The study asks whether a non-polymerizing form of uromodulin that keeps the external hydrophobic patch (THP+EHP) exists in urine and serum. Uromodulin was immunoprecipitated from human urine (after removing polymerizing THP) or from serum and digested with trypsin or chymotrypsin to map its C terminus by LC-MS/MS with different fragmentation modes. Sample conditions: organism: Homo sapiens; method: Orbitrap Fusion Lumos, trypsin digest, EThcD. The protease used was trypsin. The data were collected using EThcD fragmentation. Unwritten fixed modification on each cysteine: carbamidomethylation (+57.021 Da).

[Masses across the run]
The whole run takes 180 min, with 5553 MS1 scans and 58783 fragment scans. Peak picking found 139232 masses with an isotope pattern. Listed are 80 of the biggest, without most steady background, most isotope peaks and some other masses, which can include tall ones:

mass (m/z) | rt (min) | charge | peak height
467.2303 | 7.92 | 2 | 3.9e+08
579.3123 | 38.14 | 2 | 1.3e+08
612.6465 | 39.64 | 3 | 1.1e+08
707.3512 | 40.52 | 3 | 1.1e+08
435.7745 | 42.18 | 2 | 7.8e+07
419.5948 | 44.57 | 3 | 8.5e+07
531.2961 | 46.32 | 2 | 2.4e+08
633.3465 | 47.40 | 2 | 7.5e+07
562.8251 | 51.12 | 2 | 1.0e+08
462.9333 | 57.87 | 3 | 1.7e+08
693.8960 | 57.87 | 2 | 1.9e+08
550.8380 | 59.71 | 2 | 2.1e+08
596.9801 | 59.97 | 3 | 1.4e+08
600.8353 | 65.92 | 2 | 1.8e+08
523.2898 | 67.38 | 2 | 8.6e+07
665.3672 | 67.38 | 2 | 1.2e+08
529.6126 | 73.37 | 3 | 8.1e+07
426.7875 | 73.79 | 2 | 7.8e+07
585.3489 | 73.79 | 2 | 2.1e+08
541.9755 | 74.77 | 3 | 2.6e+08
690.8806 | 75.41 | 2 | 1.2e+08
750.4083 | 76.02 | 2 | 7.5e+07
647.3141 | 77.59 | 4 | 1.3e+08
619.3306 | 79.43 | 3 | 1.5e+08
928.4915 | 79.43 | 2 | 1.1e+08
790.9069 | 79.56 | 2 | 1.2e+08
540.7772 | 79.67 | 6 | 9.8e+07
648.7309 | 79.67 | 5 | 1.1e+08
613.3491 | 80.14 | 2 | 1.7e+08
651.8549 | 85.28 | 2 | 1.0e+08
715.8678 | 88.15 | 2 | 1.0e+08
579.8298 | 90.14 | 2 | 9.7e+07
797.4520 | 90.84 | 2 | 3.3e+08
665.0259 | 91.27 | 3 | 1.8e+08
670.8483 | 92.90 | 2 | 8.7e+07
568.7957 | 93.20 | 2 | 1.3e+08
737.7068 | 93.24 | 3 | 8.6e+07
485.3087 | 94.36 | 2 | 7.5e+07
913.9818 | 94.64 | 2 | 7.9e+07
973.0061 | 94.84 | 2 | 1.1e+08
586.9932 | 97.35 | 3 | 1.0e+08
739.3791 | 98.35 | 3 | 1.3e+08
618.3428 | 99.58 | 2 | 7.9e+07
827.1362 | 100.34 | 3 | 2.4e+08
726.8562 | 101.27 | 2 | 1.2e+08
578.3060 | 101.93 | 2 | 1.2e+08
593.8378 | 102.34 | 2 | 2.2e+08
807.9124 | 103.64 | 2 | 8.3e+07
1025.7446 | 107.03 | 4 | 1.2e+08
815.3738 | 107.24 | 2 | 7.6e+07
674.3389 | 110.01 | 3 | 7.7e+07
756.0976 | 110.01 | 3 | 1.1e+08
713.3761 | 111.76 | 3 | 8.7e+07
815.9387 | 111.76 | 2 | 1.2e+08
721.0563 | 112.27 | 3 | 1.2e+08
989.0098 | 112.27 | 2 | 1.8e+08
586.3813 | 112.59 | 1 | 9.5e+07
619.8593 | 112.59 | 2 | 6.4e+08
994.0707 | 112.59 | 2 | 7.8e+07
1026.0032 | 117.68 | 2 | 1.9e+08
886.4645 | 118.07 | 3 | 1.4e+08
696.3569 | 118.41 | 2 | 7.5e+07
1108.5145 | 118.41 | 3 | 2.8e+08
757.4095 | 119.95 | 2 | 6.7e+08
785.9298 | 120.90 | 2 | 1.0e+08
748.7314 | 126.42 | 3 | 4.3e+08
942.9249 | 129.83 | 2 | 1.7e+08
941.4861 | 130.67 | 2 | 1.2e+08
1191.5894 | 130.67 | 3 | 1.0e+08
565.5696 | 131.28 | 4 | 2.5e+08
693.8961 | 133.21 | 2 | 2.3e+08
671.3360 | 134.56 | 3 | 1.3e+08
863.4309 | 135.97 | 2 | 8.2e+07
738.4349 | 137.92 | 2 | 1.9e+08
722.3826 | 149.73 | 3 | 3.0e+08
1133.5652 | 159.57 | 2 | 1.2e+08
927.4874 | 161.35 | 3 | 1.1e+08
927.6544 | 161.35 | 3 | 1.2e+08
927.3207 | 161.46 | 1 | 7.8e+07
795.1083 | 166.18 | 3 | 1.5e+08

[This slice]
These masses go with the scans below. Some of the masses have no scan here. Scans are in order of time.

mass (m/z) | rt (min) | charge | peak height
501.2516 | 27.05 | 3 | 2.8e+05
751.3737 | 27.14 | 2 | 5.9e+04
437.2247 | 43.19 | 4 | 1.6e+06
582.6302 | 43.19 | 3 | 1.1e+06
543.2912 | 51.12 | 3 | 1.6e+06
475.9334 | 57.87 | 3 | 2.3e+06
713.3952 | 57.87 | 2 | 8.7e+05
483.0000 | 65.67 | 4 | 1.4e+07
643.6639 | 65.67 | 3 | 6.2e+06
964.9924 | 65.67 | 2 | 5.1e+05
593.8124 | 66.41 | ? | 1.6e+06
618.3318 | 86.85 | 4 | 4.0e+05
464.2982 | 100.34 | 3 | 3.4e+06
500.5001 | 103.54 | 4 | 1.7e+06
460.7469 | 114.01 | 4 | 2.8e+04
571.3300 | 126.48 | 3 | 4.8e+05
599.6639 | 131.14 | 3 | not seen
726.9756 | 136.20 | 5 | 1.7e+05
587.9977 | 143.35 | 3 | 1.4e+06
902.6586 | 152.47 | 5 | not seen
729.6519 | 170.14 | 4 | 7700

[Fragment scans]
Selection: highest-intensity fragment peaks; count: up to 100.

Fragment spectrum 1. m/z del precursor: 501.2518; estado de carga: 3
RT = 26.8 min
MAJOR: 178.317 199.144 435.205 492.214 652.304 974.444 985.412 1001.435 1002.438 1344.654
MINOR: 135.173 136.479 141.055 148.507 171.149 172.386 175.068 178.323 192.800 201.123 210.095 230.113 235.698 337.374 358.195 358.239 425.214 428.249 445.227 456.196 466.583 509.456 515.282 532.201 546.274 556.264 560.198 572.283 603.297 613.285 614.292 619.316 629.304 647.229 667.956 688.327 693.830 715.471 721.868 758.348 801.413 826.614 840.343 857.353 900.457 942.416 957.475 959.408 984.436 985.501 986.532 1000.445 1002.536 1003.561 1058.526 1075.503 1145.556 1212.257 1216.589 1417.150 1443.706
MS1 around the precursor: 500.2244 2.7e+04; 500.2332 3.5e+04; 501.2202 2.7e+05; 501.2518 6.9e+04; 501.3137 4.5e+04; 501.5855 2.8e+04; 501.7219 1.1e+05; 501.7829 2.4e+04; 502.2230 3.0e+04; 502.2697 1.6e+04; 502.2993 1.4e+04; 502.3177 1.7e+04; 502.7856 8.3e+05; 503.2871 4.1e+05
Annotation: 171.149 -> a2 | 199.144 -> b2 | 358.195 -> z3 | 428.249 -> c4 | 435.205 -> y12³⁺ | 445.227 -> z4 | 515.282 -> c5 | 546.274 -> z5 | 603.297 -> z6 | 619.316 -> y6 | 652.304 -> y12²⁺ | 693.830 -> z13²⁺ | 900.457 -> c8 | 957.475 -> c9 | 1058.526 -> c10 | 1075.503 -> z10 | 1145.556 -> c11 | 1216.589 -> c12 | 1344.654 -> c13
Peptide: VVPDSFTHGTSAQR
Estimated confidence: high
Next best: none

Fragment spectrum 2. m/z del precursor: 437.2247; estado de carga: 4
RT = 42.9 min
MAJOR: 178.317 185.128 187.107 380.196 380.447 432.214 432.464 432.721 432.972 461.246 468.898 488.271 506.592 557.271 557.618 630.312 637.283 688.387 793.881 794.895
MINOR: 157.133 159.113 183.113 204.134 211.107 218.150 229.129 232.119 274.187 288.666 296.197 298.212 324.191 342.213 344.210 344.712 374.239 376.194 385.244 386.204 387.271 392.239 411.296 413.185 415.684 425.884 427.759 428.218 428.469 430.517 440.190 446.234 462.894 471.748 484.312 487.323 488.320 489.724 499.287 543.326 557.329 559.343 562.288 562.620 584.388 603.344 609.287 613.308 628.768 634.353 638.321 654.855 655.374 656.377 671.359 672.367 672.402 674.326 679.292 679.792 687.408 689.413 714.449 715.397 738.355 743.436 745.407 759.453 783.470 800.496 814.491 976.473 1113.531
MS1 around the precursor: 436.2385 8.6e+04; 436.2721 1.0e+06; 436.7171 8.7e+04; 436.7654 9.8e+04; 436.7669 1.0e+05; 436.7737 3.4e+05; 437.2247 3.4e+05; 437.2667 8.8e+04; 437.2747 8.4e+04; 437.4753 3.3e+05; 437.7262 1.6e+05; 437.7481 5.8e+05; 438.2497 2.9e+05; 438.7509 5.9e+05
Annotation: 211.107 -> b2-H2O | 324.191 -> b3-H2O | 380.196 -> y12⁴⁺ | 380.447 -> y12⁴⁺ 13C | 425.884 -> y10³⁺ | 432.721 -> parent-H2O⁴⁺ | 432.972 -> parent-H2O⁴⁺ 13C | 468.898 -> y11³⁺ | 488.271 -> c4 | 506.592 -> y12³⁺ | 557.271 -> c9²⁺ | 630.312 -> z10²⁺ | 634.353 -> z5 | 638.321 -> y10²⁺ | 674.326 -> c11²⁺ | 715.397 -> c6 | 738.355 -> c12²⁺ | 794.895 -> c13²⁺ | 976.473 -> c8 | 1113.531 -> c9
Peptide: EVIENLCTHHPQLR
Estimated confidence: high
Next best: none

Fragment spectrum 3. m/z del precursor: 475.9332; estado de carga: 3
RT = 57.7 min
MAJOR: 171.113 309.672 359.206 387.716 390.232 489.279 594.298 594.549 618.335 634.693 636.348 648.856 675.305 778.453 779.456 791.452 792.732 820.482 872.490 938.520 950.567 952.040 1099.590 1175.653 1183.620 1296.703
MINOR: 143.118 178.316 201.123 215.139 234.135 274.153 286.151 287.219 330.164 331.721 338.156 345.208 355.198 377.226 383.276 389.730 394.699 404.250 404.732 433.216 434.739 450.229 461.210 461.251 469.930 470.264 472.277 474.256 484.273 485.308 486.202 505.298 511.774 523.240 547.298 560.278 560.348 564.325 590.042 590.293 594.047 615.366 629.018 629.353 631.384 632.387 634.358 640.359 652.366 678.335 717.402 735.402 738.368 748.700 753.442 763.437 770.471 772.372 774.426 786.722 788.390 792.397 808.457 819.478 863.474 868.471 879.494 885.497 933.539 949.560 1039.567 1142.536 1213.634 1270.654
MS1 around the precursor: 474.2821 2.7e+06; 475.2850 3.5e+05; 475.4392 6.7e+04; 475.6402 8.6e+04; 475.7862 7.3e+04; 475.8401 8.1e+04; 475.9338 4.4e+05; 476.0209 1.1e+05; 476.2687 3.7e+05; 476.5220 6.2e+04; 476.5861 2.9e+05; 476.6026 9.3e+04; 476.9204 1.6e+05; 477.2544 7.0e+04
Annotation: 143.118 -> AV-CO internal | 171.113 -> AV internal | 201.123 -> SL internal | 274.153 -> b5²⁺ | 309.672 -> b6²⁺ | 355.198 -> y7²⁺ | 359.206 -> b7²⁺ | 387.716 -> b8²⁺ | 404.250 -> y4 | 404.732 -> y8²⁺ | 461.251 -> b9²⁺ | 469.930 -> parent-H2O³⁺ | 470.264 -> parent-H2O³⁺ 13C | 489.279 -> z5 | 505.298 -> y5 | 511.774 -> b10²⁺ | 547.298 -> b5 | 564.325 -> c5 | 618.335 -> b6 | 634.358 -> y6-H2O | 636.348 -> z6 | 648.856 -> c13²⁺ | 652.366 -> y6 | 717.402 -> b7 | 774.426 -> b8 | 791.452 -> c8 | 808.457 -> y8 | 863.474 -> z9 | 879.494 -> y9 | 938.520 -> c9 | 1039.567 -> c10 | 1175.653 -> z12 | 1183.620 -> c12 | 1296.703 -> c13
Peptide: HPAIQAVGFTGSLK
Estimated confidence: high
Next best: none
Probably mixed in: RIIPCLDVDNGR/3 at m/z 476.59, with 383.276 -> b3 | 461.210 -> y4 | 560.278 -> y5 | 640.359 -> b5 | 675.305 -> y6 | 753.442 -> b6 | 788.390 -> y7 | 868.471 -> b7

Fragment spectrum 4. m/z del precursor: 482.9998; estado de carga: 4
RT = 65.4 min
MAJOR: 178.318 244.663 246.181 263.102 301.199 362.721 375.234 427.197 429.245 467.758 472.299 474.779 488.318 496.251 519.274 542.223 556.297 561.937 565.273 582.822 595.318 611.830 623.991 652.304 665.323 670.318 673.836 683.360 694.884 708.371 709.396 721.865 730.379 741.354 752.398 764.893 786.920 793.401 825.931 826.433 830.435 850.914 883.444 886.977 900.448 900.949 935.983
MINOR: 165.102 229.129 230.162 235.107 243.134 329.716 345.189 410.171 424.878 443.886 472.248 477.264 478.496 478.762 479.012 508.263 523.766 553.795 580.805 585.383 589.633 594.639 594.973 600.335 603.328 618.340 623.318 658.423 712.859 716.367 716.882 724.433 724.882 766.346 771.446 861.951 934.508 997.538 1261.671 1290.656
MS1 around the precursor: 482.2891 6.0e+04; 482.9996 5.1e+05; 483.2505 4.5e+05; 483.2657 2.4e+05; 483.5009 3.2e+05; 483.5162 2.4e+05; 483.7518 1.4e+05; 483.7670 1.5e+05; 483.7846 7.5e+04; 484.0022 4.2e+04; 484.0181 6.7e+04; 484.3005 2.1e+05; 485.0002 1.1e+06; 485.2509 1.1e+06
Annotation: 165.102 -> c1 | 230.162 -> z2 | 235.107 -> a2 | 246.181 -> y2 | 263.102 -> b2 | 345.189 -> z3 | 410.171 -> b3 | 427.197 -> c3 | 478.496 -> parent-H2O⁴⁺ | 496.251 -> z9²⁺ | 542.223 -> c4 | 553.795 -> y10²⁺ | 556.297 -> y15³⁺ | 561.937 -> b15³⁺ | 565.273 -> z5 | 582.822 -> c10²⁺ | 594.639 -> y16³⁺ | 594.973 -> y16³⁺ 13C | 595.318 -> z11²⁺ | 603.328 -> y11²⁺ | 652.304 -> z6 | 670.318 -> c5 | 683.360 -> c12²⁺ | 694.884 -> z13²⁺ | 741.354 -> c6 | 752.398 -> z14²⁺ | 764.893 -> c13²⁺ | 766.346 -> z7 | 793.401 -> c14²⁺ | 825.931 -> z15²⁺ | 826.433 -> z15²⁺ 13C | 850.914 -> c15²⁺ | 883.444 -> z16²⁺ | 900.448 -> c16²⁺ | 900.949 -> c16²⁺ 13C | 1261.671 -> z12+H
Peptide: FDFDKAVVKPNSYGDVK
Estimated confidence: high
Next best: none

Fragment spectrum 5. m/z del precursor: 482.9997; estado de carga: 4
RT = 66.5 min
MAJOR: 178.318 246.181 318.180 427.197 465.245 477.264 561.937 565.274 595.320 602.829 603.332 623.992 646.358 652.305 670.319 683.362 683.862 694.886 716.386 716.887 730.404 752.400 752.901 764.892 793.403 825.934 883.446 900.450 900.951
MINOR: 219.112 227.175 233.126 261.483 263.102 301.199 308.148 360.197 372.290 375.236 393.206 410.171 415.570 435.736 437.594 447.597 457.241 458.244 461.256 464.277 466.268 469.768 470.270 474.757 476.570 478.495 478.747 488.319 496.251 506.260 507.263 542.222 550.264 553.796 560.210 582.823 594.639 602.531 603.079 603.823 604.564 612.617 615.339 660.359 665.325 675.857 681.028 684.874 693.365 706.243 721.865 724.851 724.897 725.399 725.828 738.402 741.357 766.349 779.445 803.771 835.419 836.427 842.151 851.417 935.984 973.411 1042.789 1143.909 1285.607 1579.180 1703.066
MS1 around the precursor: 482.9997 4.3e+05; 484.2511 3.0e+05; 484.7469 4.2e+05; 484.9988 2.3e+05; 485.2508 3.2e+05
The same precursor as scan 4. Recurring here: scan 4's z6, z7, z9²⁺, z11²⁺, z13²⁺, z14²⁺, z15²⁺ and z16²⁺.
Annotation: 246.181 -> y2 | 263.102 -> b2 | 410.171 -> b3 | 427.197 -> c3 | 478.495 -> parent-H2O⁴⁺ | 478.747 -> parent-NH3⁴⁺ | 496.251 -> z9²⁺ | 542.222 -> c4 | 553.796 -> y10²⁺ | 561.937 -> b15³⁺ | 565.274 -> z5 | 582.823 -> c10²⁺ | 594.639 -> y16³⁺ | 595.320 -> z11²⁺ | 603.332 -> y11²⁺ | 652.305 -> z6 | 670.319 -> c5 | 683.362 -> c12²⁺ | 683.862 -> c12²⁺ 13C | 694.886 -> z13²⁺ | 741.357 -> c6 | 752.400 -> z14²⁺ | 752.901 -> z14²⁺ 13C | 764.892 -> c13²⁺ | 766.349 -> z7 | 793.403 -> c14²⁺ | 825.934 -> z15²⁺ | 883.446 -> z16²⁺ | 900.450 -> c16²⁺ | 900.951 -> c16²⁺ 13C
Peptide: FDFDKAVVKPNSYGDVK
Estimated confidence: high
Next best: none

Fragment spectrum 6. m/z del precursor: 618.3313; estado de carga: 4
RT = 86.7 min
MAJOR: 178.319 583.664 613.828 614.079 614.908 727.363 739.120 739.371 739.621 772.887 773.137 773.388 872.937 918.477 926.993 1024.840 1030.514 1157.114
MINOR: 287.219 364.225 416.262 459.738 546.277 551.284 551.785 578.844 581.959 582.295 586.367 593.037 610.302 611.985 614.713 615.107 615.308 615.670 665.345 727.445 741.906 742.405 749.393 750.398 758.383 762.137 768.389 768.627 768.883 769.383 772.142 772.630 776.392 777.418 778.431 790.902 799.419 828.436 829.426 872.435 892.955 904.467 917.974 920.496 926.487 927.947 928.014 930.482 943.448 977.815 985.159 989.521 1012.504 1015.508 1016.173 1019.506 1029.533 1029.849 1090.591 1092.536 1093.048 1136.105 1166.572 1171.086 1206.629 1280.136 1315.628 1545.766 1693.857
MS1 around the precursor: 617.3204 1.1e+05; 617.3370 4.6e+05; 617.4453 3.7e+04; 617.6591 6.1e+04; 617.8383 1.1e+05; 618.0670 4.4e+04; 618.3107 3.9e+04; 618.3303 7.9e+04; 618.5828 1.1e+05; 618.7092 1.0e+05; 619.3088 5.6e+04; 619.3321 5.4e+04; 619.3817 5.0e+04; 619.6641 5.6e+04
Annotation: 287.219 -> c2 | 364.225 -> y6²⁺ | 416.262 -> y3 | 551.785 -> y9-H2O²⁺ | 578.844 -> c10²⁺ | 581.959 -> b15³⁺ | 582.295 -> b15³⁺ 13C | 586.367 -> c5 | 613.828 -> parent-H2O⁴⁺ | 614.079 -> parent-NH3⁴⁺ | 727.445 -> y6 | 741.906 -> c13²⁺ | 742.405 -> c13²⁺ 13C | 790.902 -> b14²⁺ | 799.419 -> b7 | 828.436 -> z14²⁺ | 872.435 -> b15²⁺ | 872.937 -> b15²⁺ 13C | 892.955 -> z15²⁺ | 989.521 -> z8 | 1019.506 -> b18-NH3²⁺ | 1092.536 -> y19-NH3²⁺ | 1093.048 -> z19²⁺ | 1157.114 -> c20²⁺ | 1171.086 -> z20²⁺ | 1315.628 -> z11
Peptide: IREGLTEALRNPDDYPTIIQR
Estimated confidence: high
Next best: none

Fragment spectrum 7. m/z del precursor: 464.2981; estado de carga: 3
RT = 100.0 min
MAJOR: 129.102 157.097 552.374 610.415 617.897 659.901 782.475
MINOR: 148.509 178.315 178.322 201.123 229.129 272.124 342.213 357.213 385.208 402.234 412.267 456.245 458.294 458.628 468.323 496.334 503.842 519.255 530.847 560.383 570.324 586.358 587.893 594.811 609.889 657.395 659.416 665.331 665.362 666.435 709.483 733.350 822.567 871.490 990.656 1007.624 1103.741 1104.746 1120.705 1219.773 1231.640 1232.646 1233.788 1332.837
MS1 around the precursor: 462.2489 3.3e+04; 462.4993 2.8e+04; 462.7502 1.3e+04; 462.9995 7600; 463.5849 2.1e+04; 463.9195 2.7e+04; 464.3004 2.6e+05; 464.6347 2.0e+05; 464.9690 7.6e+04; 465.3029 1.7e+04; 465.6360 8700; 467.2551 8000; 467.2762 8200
Annotation: 129.102 -> a2 | 157.097 -> b2 | 272.124 -> b3 | 357.213 -> a4 | 385.208 -> b4 | 402.234 -> c4 | 412.267 -> y11³⁺ | 456.245 -> b5 | 458.294 -> parent-H2O³⁺ | 458.628 -> parent-H2O³⁺ 13C | 468.323 -> y8²⁺ | 503.842 -> y9²⁺ | 552.374 -> z10²⁺ | 560.383 -> y10²⁺ | 570.324 -> c6 | 609.889 -> z11²⁺ | 610.415 -> z5 | 617.897 -> y11²⁺ | 659.416 -> z12²⁺ | 709.483 -> z6 | 782.475 -> c8 | 822.567 -> z7 | 990.656 -> z9 | 1007.624 -> c10 | 1103.741 -> z10 | 1104.746 -> z10+H | 1120.705 -> c11 | 1219.773 -> z11+H | 1233.788 -> c12
Peptide: GVDLAPLVKPLLR
Estimated confidence: low
Next best: GVDLAPIVKPLLR, low
The I/L forms fit the peaks equally well.

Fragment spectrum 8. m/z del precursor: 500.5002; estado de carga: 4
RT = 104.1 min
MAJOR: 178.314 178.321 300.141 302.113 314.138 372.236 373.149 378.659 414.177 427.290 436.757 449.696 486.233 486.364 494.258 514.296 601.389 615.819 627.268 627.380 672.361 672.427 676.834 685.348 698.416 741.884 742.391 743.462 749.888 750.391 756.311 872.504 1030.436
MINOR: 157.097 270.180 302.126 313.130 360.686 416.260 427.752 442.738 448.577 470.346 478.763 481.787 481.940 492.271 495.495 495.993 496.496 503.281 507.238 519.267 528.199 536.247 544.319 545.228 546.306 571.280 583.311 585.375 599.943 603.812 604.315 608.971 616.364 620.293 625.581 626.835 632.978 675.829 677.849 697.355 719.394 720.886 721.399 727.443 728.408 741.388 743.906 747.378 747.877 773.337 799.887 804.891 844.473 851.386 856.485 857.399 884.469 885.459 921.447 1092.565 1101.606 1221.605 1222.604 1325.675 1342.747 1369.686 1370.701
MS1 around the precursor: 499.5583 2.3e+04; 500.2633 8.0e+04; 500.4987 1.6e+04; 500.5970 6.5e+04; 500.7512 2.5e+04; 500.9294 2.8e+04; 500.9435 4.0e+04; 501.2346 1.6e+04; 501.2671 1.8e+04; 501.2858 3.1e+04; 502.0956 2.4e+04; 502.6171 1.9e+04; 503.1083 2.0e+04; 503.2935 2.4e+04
Annotation: 495.993 -> parent-H2O⁴⁺ | 507.238 -> c5 | 519.267 -> y8²⁺ | 571.280 -> y14³⁺ | 583.311 -> y9²⁺ | 603.812 -> z10²⁺ | 604.315 -> z10²⁺ 13C | 675.829 -> c12²⁺ | 747.378 -> z12²⁺ | 747.877 -> z12²⁺ 13C | 799.887 -> c14²⁺ | 804.891 -> z13²⁺ | 851.386 -> c8 | 857.399 -> c15²⁺ | 921.447 -> c16²⁺ | 1092.565 -> c10 | 1221.605 -> c11 | 1222.604 -> c11 13C
Peptide: SSISDTWGKLEETFDKR
Estimated confidence: fairly high
Next best: none
Probably mixed in: HM[+15.9949]GWVEAADLIIK/3 at m/z 500.26, with 486.364 -> y4 | 528.199 -> b4 | 601.389 -> y5 | 627.268 -> b5 | 672.427 -> y6 | 743.462 -> y7 | 756.311 -> b6 | 872.504 -> y8

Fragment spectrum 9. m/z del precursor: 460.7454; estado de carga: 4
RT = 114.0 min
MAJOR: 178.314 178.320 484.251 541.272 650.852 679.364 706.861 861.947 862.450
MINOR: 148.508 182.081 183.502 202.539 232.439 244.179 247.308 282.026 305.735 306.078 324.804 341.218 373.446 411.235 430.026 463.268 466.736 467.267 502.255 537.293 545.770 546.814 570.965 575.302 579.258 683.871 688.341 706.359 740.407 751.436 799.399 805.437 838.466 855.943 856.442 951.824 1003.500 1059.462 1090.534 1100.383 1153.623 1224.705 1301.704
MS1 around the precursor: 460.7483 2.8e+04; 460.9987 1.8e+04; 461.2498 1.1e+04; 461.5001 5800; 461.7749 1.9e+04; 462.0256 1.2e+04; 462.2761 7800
Annotation: 244.179 -> z2 | 463.268 -> y8²⁺ | 466.736 -> c8²⁺ | 484.251 -> c4 | 502.255 -> c9²⁺ | 537.293 -> y14³⁺ | 541.272 -> c5 | 545.770 -> c10²⁺ | 570.965 -> c15³⁺ | 650.852 -> z11²⁺ | 679.364 -> z12²⁺ | 688.341 -> c6 | 706.359 -> c13²⁺ | 706.861 -> c13²⁺ 13C | 751.436 -> z6 | 799.399 -> c14²⁺ | 805.437 -> y14²⁺ | 838.466 -> z7 | 855.943 -> c15²⁺ | 856.442 -> c15²⁺ 13C | 861.947 -> z15²⁺ | 862.450 -> z15²⁺ 13C | 1003.500 -> c9 | 1090.534 -> c10 | 1153.623 -> z10 | 1301.704 -> z11+H
Peptide: TEVHGFMLASALHWLK
Estimated confidence: high
Next best: none

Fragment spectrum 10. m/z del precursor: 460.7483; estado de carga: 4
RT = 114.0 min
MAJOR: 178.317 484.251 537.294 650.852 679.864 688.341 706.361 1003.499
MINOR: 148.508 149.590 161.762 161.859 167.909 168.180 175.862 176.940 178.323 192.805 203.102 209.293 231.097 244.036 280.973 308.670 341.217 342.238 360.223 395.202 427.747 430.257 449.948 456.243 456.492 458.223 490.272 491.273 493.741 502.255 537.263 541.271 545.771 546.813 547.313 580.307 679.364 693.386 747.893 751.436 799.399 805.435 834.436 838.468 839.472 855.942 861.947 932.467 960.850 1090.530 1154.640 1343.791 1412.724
Same precursor as scan 9 and at about the same time. Recurring here: scan 9's c15²⁺, y14²⁺, y14³⁺, z6, z7, z11²⁺, z12²⁺ and z15²⁺.
Annotation: 203.102 -> a2 | 231.097 -> b2 | 427.747 -> y7²⁺ | 430.257 -> z3 | 456.243 -> parent-H2O⁴⁺ | 456.492 -> parent-NH3⁴⁺ | 458.223 -> b8²⁺ | 484.251 -> c4 | 493.741 -> b9²⁺ | 502.255 -> c9²⁺ | 537.263 -> b10²⁺ | 537.294 -> y14³⁺ | 541.271 -> c5 | 545.771 -> c10²⁺ | 580.307 -> y15³⁺ | 650.852 -> z11²⁺ | 679.364 -> z12²⁺ | 688.341 -> c6 | 706.361 -> c13²⁺ | 747.893 -> z13²⁺ | 751.436 -> z6 | 799.399 -> c14²⁺ | 805.435 -> y14²⁺ | 838.468 -> z7 | 839.472 -> z7+H | 855.942 -> c15²⁺ | 861.947 -> z15²⁺ | 932.467 -> c8 | 1003.499 -> c9 | 1090.530 -> c10 | 1154.640 -> z10+H
Peptide: TEVHGFMLASALHWLK
Estimated confidence: fairly high
Next best: none

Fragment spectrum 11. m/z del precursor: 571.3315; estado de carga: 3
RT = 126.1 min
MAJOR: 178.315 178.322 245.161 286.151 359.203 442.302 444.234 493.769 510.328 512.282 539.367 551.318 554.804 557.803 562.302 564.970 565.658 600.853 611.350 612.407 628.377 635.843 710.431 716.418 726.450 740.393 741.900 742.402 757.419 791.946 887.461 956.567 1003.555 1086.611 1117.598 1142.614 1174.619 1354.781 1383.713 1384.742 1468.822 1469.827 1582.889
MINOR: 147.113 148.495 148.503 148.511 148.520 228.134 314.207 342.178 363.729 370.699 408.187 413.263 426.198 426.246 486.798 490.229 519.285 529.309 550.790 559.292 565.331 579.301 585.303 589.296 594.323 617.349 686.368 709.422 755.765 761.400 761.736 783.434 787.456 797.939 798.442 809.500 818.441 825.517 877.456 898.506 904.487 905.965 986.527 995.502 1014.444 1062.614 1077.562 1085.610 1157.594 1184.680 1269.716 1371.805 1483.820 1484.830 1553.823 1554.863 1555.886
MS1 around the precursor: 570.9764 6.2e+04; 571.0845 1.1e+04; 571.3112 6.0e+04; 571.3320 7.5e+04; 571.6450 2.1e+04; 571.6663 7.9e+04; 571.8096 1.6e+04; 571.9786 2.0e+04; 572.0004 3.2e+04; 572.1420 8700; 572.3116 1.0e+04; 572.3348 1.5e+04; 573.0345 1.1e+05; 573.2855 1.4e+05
Annotation: 147.113 -> y1 | 228.134 -> b2 | 245.161 -> c2 | 342.178 -> b3 | 359.203 -> c3 | 363.729 -> y7²⁺ | 413.263 -> y8²⁺ | 442.302 -> y4 | 486.798 -> y9²⁺ | 490.229 -> EFVN internal | 512.282 -> b5 | 529.309 -> c5 | 539.367 -> z5 | 551.318 -> y10²⁺ | 565.331 -> parent-H2O³⁺ | 565.658 -> parent-NH3³⁺ | 594.323 -> b6-NH3 | 600.853 -> y11²⁺ | 611.350 -> b6 | 612.407 -> y6 | 628.377 -> c6 | 709.422 -> y7-NH3 | 710.431 -> z7 | 726.450 -> y7 | 740.393 -> b7 | 757.419 -> c7 | 791.946 -> z15²⁺ | 809.500 -> z8 | 825.517 -> y8 | 887.461 -> b8 | 904.487 -> c8 | 956.567 -> z9 | 986.527 -> b9 | 1003.555 -> c9 | 1085.610 -> z10 | 1086.611 -> z10+H | 1117.598 -> c10 | 1157.594 -> b11 | 1174.619 -> c11 | 1184.680 -> z11 | 1354.781 -> z13 | 1468.822 -> z14 | 1469.827 -> z14+H | 1483.820 -> c14 | 1484.830 -> c14 13C | 1582.889 -> c15
Peptide: INNAVVEFVNGIPVVK
Estimated confidence: high
Next best: none

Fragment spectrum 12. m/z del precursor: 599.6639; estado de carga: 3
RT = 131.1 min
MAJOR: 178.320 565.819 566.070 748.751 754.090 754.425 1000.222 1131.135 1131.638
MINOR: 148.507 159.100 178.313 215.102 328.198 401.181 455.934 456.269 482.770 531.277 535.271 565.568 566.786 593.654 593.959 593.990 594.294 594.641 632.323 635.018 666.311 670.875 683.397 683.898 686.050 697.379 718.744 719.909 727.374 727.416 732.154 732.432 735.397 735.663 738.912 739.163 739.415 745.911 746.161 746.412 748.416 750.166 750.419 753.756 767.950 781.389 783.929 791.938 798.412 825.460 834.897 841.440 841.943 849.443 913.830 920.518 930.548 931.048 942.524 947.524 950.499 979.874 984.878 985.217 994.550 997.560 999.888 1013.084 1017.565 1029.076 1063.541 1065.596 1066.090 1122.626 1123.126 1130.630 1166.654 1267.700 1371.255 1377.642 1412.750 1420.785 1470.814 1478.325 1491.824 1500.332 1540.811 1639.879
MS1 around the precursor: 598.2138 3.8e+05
Annotation: 159.100 -> z1 | 215.102 -> b2 | 531.277 -> c5 | 593.654 -> parent-H2O³⁺ | 632.323 -> c6 | 670.875 -> y12²⁺ | 727.416 -> y13²⁺ | 783.929 -> z14²⁺ | 791.938 -> y14²⁺ | 841.440 -> z15²⁺ | 841.943 -> z15²⁺ 13C | 920.518 -> z8 | 1063.541 -> c10 | 1166.654 -> z10 | 1267.700 -> z11 | 1412.750 -> c13 | 1540.811 -> c14 | 1639.879 -> c15
Peptide: VDEIGTVFANLVHQVR
Estimated confidence: fairly high
Next best: none

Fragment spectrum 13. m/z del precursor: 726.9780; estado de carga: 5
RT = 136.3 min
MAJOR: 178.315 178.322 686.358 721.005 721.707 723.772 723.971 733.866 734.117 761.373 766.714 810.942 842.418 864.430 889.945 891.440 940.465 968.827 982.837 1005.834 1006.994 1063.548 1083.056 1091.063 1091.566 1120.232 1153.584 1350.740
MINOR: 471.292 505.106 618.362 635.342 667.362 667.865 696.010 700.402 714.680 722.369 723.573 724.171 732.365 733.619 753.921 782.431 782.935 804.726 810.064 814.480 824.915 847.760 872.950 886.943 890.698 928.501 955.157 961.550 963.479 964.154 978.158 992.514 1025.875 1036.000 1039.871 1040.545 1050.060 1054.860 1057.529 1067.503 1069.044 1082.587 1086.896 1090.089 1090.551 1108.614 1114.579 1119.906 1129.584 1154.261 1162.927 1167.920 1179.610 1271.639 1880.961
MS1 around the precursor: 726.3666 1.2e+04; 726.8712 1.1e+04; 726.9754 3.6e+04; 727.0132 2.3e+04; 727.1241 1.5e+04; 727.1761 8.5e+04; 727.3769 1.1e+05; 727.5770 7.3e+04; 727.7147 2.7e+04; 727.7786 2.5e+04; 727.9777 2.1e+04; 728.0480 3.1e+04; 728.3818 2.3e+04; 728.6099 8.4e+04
Annotation: 471.292 -> c4 | 618.362 -> c5 | 667.362 -> b11²⁺ | 667.865 -> b11²⁺ 13C | 686.358 -> z7 | 700.402 -> b6 | 714.680 -> y21³⁺ | 723.573 -> parent-NH3⁵⁺ | 723.772 -> parent-NH3⁵⁺ 13C | 723.971 -> parent-NH3⁵⁺ 13C2 | 724.171 -> parent-NH3⁵⁺ 13C3 | 753.921 -> c13²⁺ | 761.373 -> z23³⁺ | 766.714 -> y23³⁺ | 782.431 -> c14²⁺ | 782.935 -> c14²⁺ 13C | 810.942 -> c15²⁺ | 814.480 -> c7 | 824.915 -> z16²⁺ | 842.418 -> b23³⁺ | 961.550 -> c8 | 982.837 -> c27³⁺ | 992.514 -> c18²⁺ | 1040.545 -> b19²⁺ | 1086.896 -> c31³⁺ | 1108.614 -> c9 | 1114.579 -> c20²⁺ | 1119.906 -> z32³⁺ | 1120.232 -> z32³⁺ 13C | 1129.584 -> c32³⁺ | 1271.639 -> c23²⁺ | 1350.740 -> c11
Peptide: EKVPFVPFFLEGVGGHPELMQADGLHPAVAAQDK
Estimated confidence: high
Next best: none

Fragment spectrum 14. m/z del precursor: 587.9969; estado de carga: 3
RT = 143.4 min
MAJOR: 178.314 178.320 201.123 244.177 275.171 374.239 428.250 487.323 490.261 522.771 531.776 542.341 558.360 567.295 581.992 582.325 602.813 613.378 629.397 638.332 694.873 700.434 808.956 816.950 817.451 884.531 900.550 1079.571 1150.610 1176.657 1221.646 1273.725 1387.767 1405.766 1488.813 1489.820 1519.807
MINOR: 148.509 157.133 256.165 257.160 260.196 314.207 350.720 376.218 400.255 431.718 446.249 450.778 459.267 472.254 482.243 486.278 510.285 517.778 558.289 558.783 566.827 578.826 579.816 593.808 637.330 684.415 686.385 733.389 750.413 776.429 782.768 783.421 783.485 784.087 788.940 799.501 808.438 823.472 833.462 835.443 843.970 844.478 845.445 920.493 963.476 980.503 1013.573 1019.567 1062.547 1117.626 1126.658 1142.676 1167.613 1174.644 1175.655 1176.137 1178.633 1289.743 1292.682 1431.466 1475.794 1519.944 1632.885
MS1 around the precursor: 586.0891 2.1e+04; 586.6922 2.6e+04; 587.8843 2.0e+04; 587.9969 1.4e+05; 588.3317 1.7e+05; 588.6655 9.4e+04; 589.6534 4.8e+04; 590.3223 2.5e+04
Annotation: 201.123 -> TV internal | 244.177 -> z2 | 256.165 -> AAL internal | 260.196 -> y2 | 275.171 -> c2 | 350.720 -> y7²⁺ | 374.239 -> y3 | 376.218 -> c3 | 400.255 -> y8²⁺ | 431.718 -> b7²⁺ | 450.778 -> y9²⁺ | 482.243 -> b8²⁺ | 487.323 -> y4 | 490.261 -> c4 | 522.771 -> b9-H2O²⁺ | 531.776 -> b9²⁺ | 542.341 -> z5 | 558.289 -> b10-H2O²⁺ | 558.360 -> y5 | 558.783 -> b10-NH3²⁺ | 567.295 -> b10²⁺ | 581.992 -> parent-H2O³⁺ | 582.325 -> parent-NH3³⁺ | 593.808 -> b11-H2O²⁺ | 602.813 -> b11²⁺ | 613.378 -> z6 | 629.397 -> y6 | 637.330 -> c5 | 638.332 -> b12²⁺ | 684.415 -> z7 | 694.873 -> b13²⁺ | 700.434 -> y7 | 733.389 -> b6 | 750.413 -> c6 | 783.485 -> z8 | 799.501 -> y8 | 808.438 -> b15²⁺ | 808.956 -> z15²⁺ | 816.950 -> c15²⁺ | 817.451 -> c15²⁺ 13C | 884.531 -> z9 | 900.550 -> y9 | 963.476 -> b8 | 980.503 -> c8 | 1013.573 -> z10 | 1062.547 -> b9 | 1079.571 -> c9 | 1126.658 -> z11 | 1142.676 -> y11 | 1150.610 -> c10 | 1221.646 -> c11 | 1273.725 -> z12 | 1289.743 -> y12 | 1292.682 -> c12 | 1387.767 -> z13 | 1405.766 -> c13 | 1488.813 -> z14 | 1489.820 -> z14+H | 1519.807 -> c14 | 1632.885 -> c15
Peptide: EKTNFLETVAAALNLK
Estimated confidence: high
Next best: none

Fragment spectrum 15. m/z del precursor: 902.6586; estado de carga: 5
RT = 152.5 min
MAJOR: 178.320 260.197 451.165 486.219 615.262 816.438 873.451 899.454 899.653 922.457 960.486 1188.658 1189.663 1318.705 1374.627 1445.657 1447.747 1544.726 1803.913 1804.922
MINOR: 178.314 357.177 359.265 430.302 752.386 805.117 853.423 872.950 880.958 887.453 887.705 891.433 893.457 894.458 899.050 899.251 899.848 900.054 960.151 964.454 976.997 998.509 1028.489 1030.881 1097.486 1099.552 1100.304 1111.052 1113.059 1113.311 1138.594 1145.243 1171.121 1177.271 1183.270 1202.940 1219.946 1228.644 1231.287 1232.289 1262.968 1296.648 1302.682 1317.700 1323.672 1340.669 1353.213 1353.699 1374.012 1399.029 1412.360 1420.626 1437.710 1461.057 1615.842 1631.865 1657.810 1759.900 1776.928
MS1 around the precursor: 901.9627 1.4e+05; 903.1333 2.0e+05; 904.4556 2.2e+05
Annotation: 853.423 -> c7 | 899.050 -> parent-H2O⁵⁺ | 899.251 -> parent-NH3⁵⁺ | 899.454 -> parent-NH3⁵⁺ 13C | 899.653 -> parent-NH3⁵⁺ 13C2 | 899.848 -> parent-NH3⁵⁺ 13C3 | 922.457 -> y23³⁺ | 960.151 -> y24³⁺ | 960.486 -> y24³⁺ 13C | 964.454 -> b8 | 1028.489 -> z16²⁺ | 1030.881 -> c27³⁺ | 1097.486 -> z9 | 1138.594 -> c29³⁺ | 1177.271 -> z30³⁺ | 1219.946 -> z31³⁺ | 1231.287 -> c31³⁺ | 1420.626 -> z11
Peptide: FINTMTQQPTVEQLIPLVATPDQELKHHWDYLYEPDAK
Estimated confidence: low
Next best: none

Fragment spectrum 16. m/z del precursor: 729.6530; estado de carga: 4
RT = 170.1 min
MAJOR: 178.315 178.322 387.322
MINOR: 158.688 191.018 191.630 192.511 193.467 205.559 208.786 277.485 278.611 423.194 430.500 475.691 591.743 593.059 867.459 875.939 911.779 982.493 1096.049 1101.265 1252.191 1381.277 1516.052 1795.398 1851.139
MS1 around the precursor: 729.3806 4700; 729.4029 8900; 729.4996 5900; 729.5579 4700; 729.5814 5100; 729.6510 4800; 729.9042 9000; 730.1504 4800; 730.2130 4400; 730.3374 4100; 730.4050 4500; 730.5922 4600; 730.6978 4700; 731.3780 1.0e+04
Annotation: no assignments
Peptide: no peptide assigned

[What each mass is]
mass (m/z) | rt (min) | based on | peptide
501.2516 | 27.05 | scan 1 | VVPDSFTHGTSAQR
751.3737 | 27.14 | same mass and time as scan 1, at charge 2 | VVPDSFTHGTSAQR
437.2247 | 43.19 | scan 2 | EVIENLCTHHPQLR
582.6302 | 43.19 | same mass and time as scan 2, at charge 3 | EVIENLCTHHPQLR
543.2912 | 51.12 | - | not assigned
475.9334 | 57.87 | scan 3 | HPAIQAVGFTGSLK
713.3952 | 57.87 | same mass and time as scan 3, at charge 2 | HPAIQAVGFTGSLK
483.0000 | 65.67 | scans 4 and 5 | FDFDKAVVKPNSYGDVK
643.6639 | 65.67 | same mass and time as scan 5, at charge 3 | FDFDKAVVKPNSYGDVK
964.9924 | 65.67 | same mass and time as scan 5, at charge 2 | FDFDKAVVKPNSYGDVK
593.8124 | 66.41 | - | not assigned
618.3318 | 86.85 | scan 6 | IREGLTEALRNPDDYPTIIQR
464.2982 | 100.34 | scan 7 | GVDLAPLVKPLLR (I or L uncertain)
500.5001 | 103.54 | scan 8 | SSISDTWGKLEETFDKR
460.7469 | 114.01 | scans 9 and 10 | TEVHGFMLASALHWLK
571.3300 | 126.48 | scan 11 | INNAVVEFVNGIPVVK
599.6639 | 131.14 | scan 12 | VDEIGTVFANLVHQVR
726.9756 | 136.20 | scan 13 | EKVPFVPFFLEGVGGHPELMQADGLHPAVAAQDK
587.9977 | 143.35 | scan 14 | EKTNFLETVAAALNLK
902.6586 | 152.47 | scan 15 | FINTMTQQPTVEQLIPLVATPDQELKHHWDYLYEPDAK (uncertain)
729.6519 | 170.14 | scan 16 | not assigned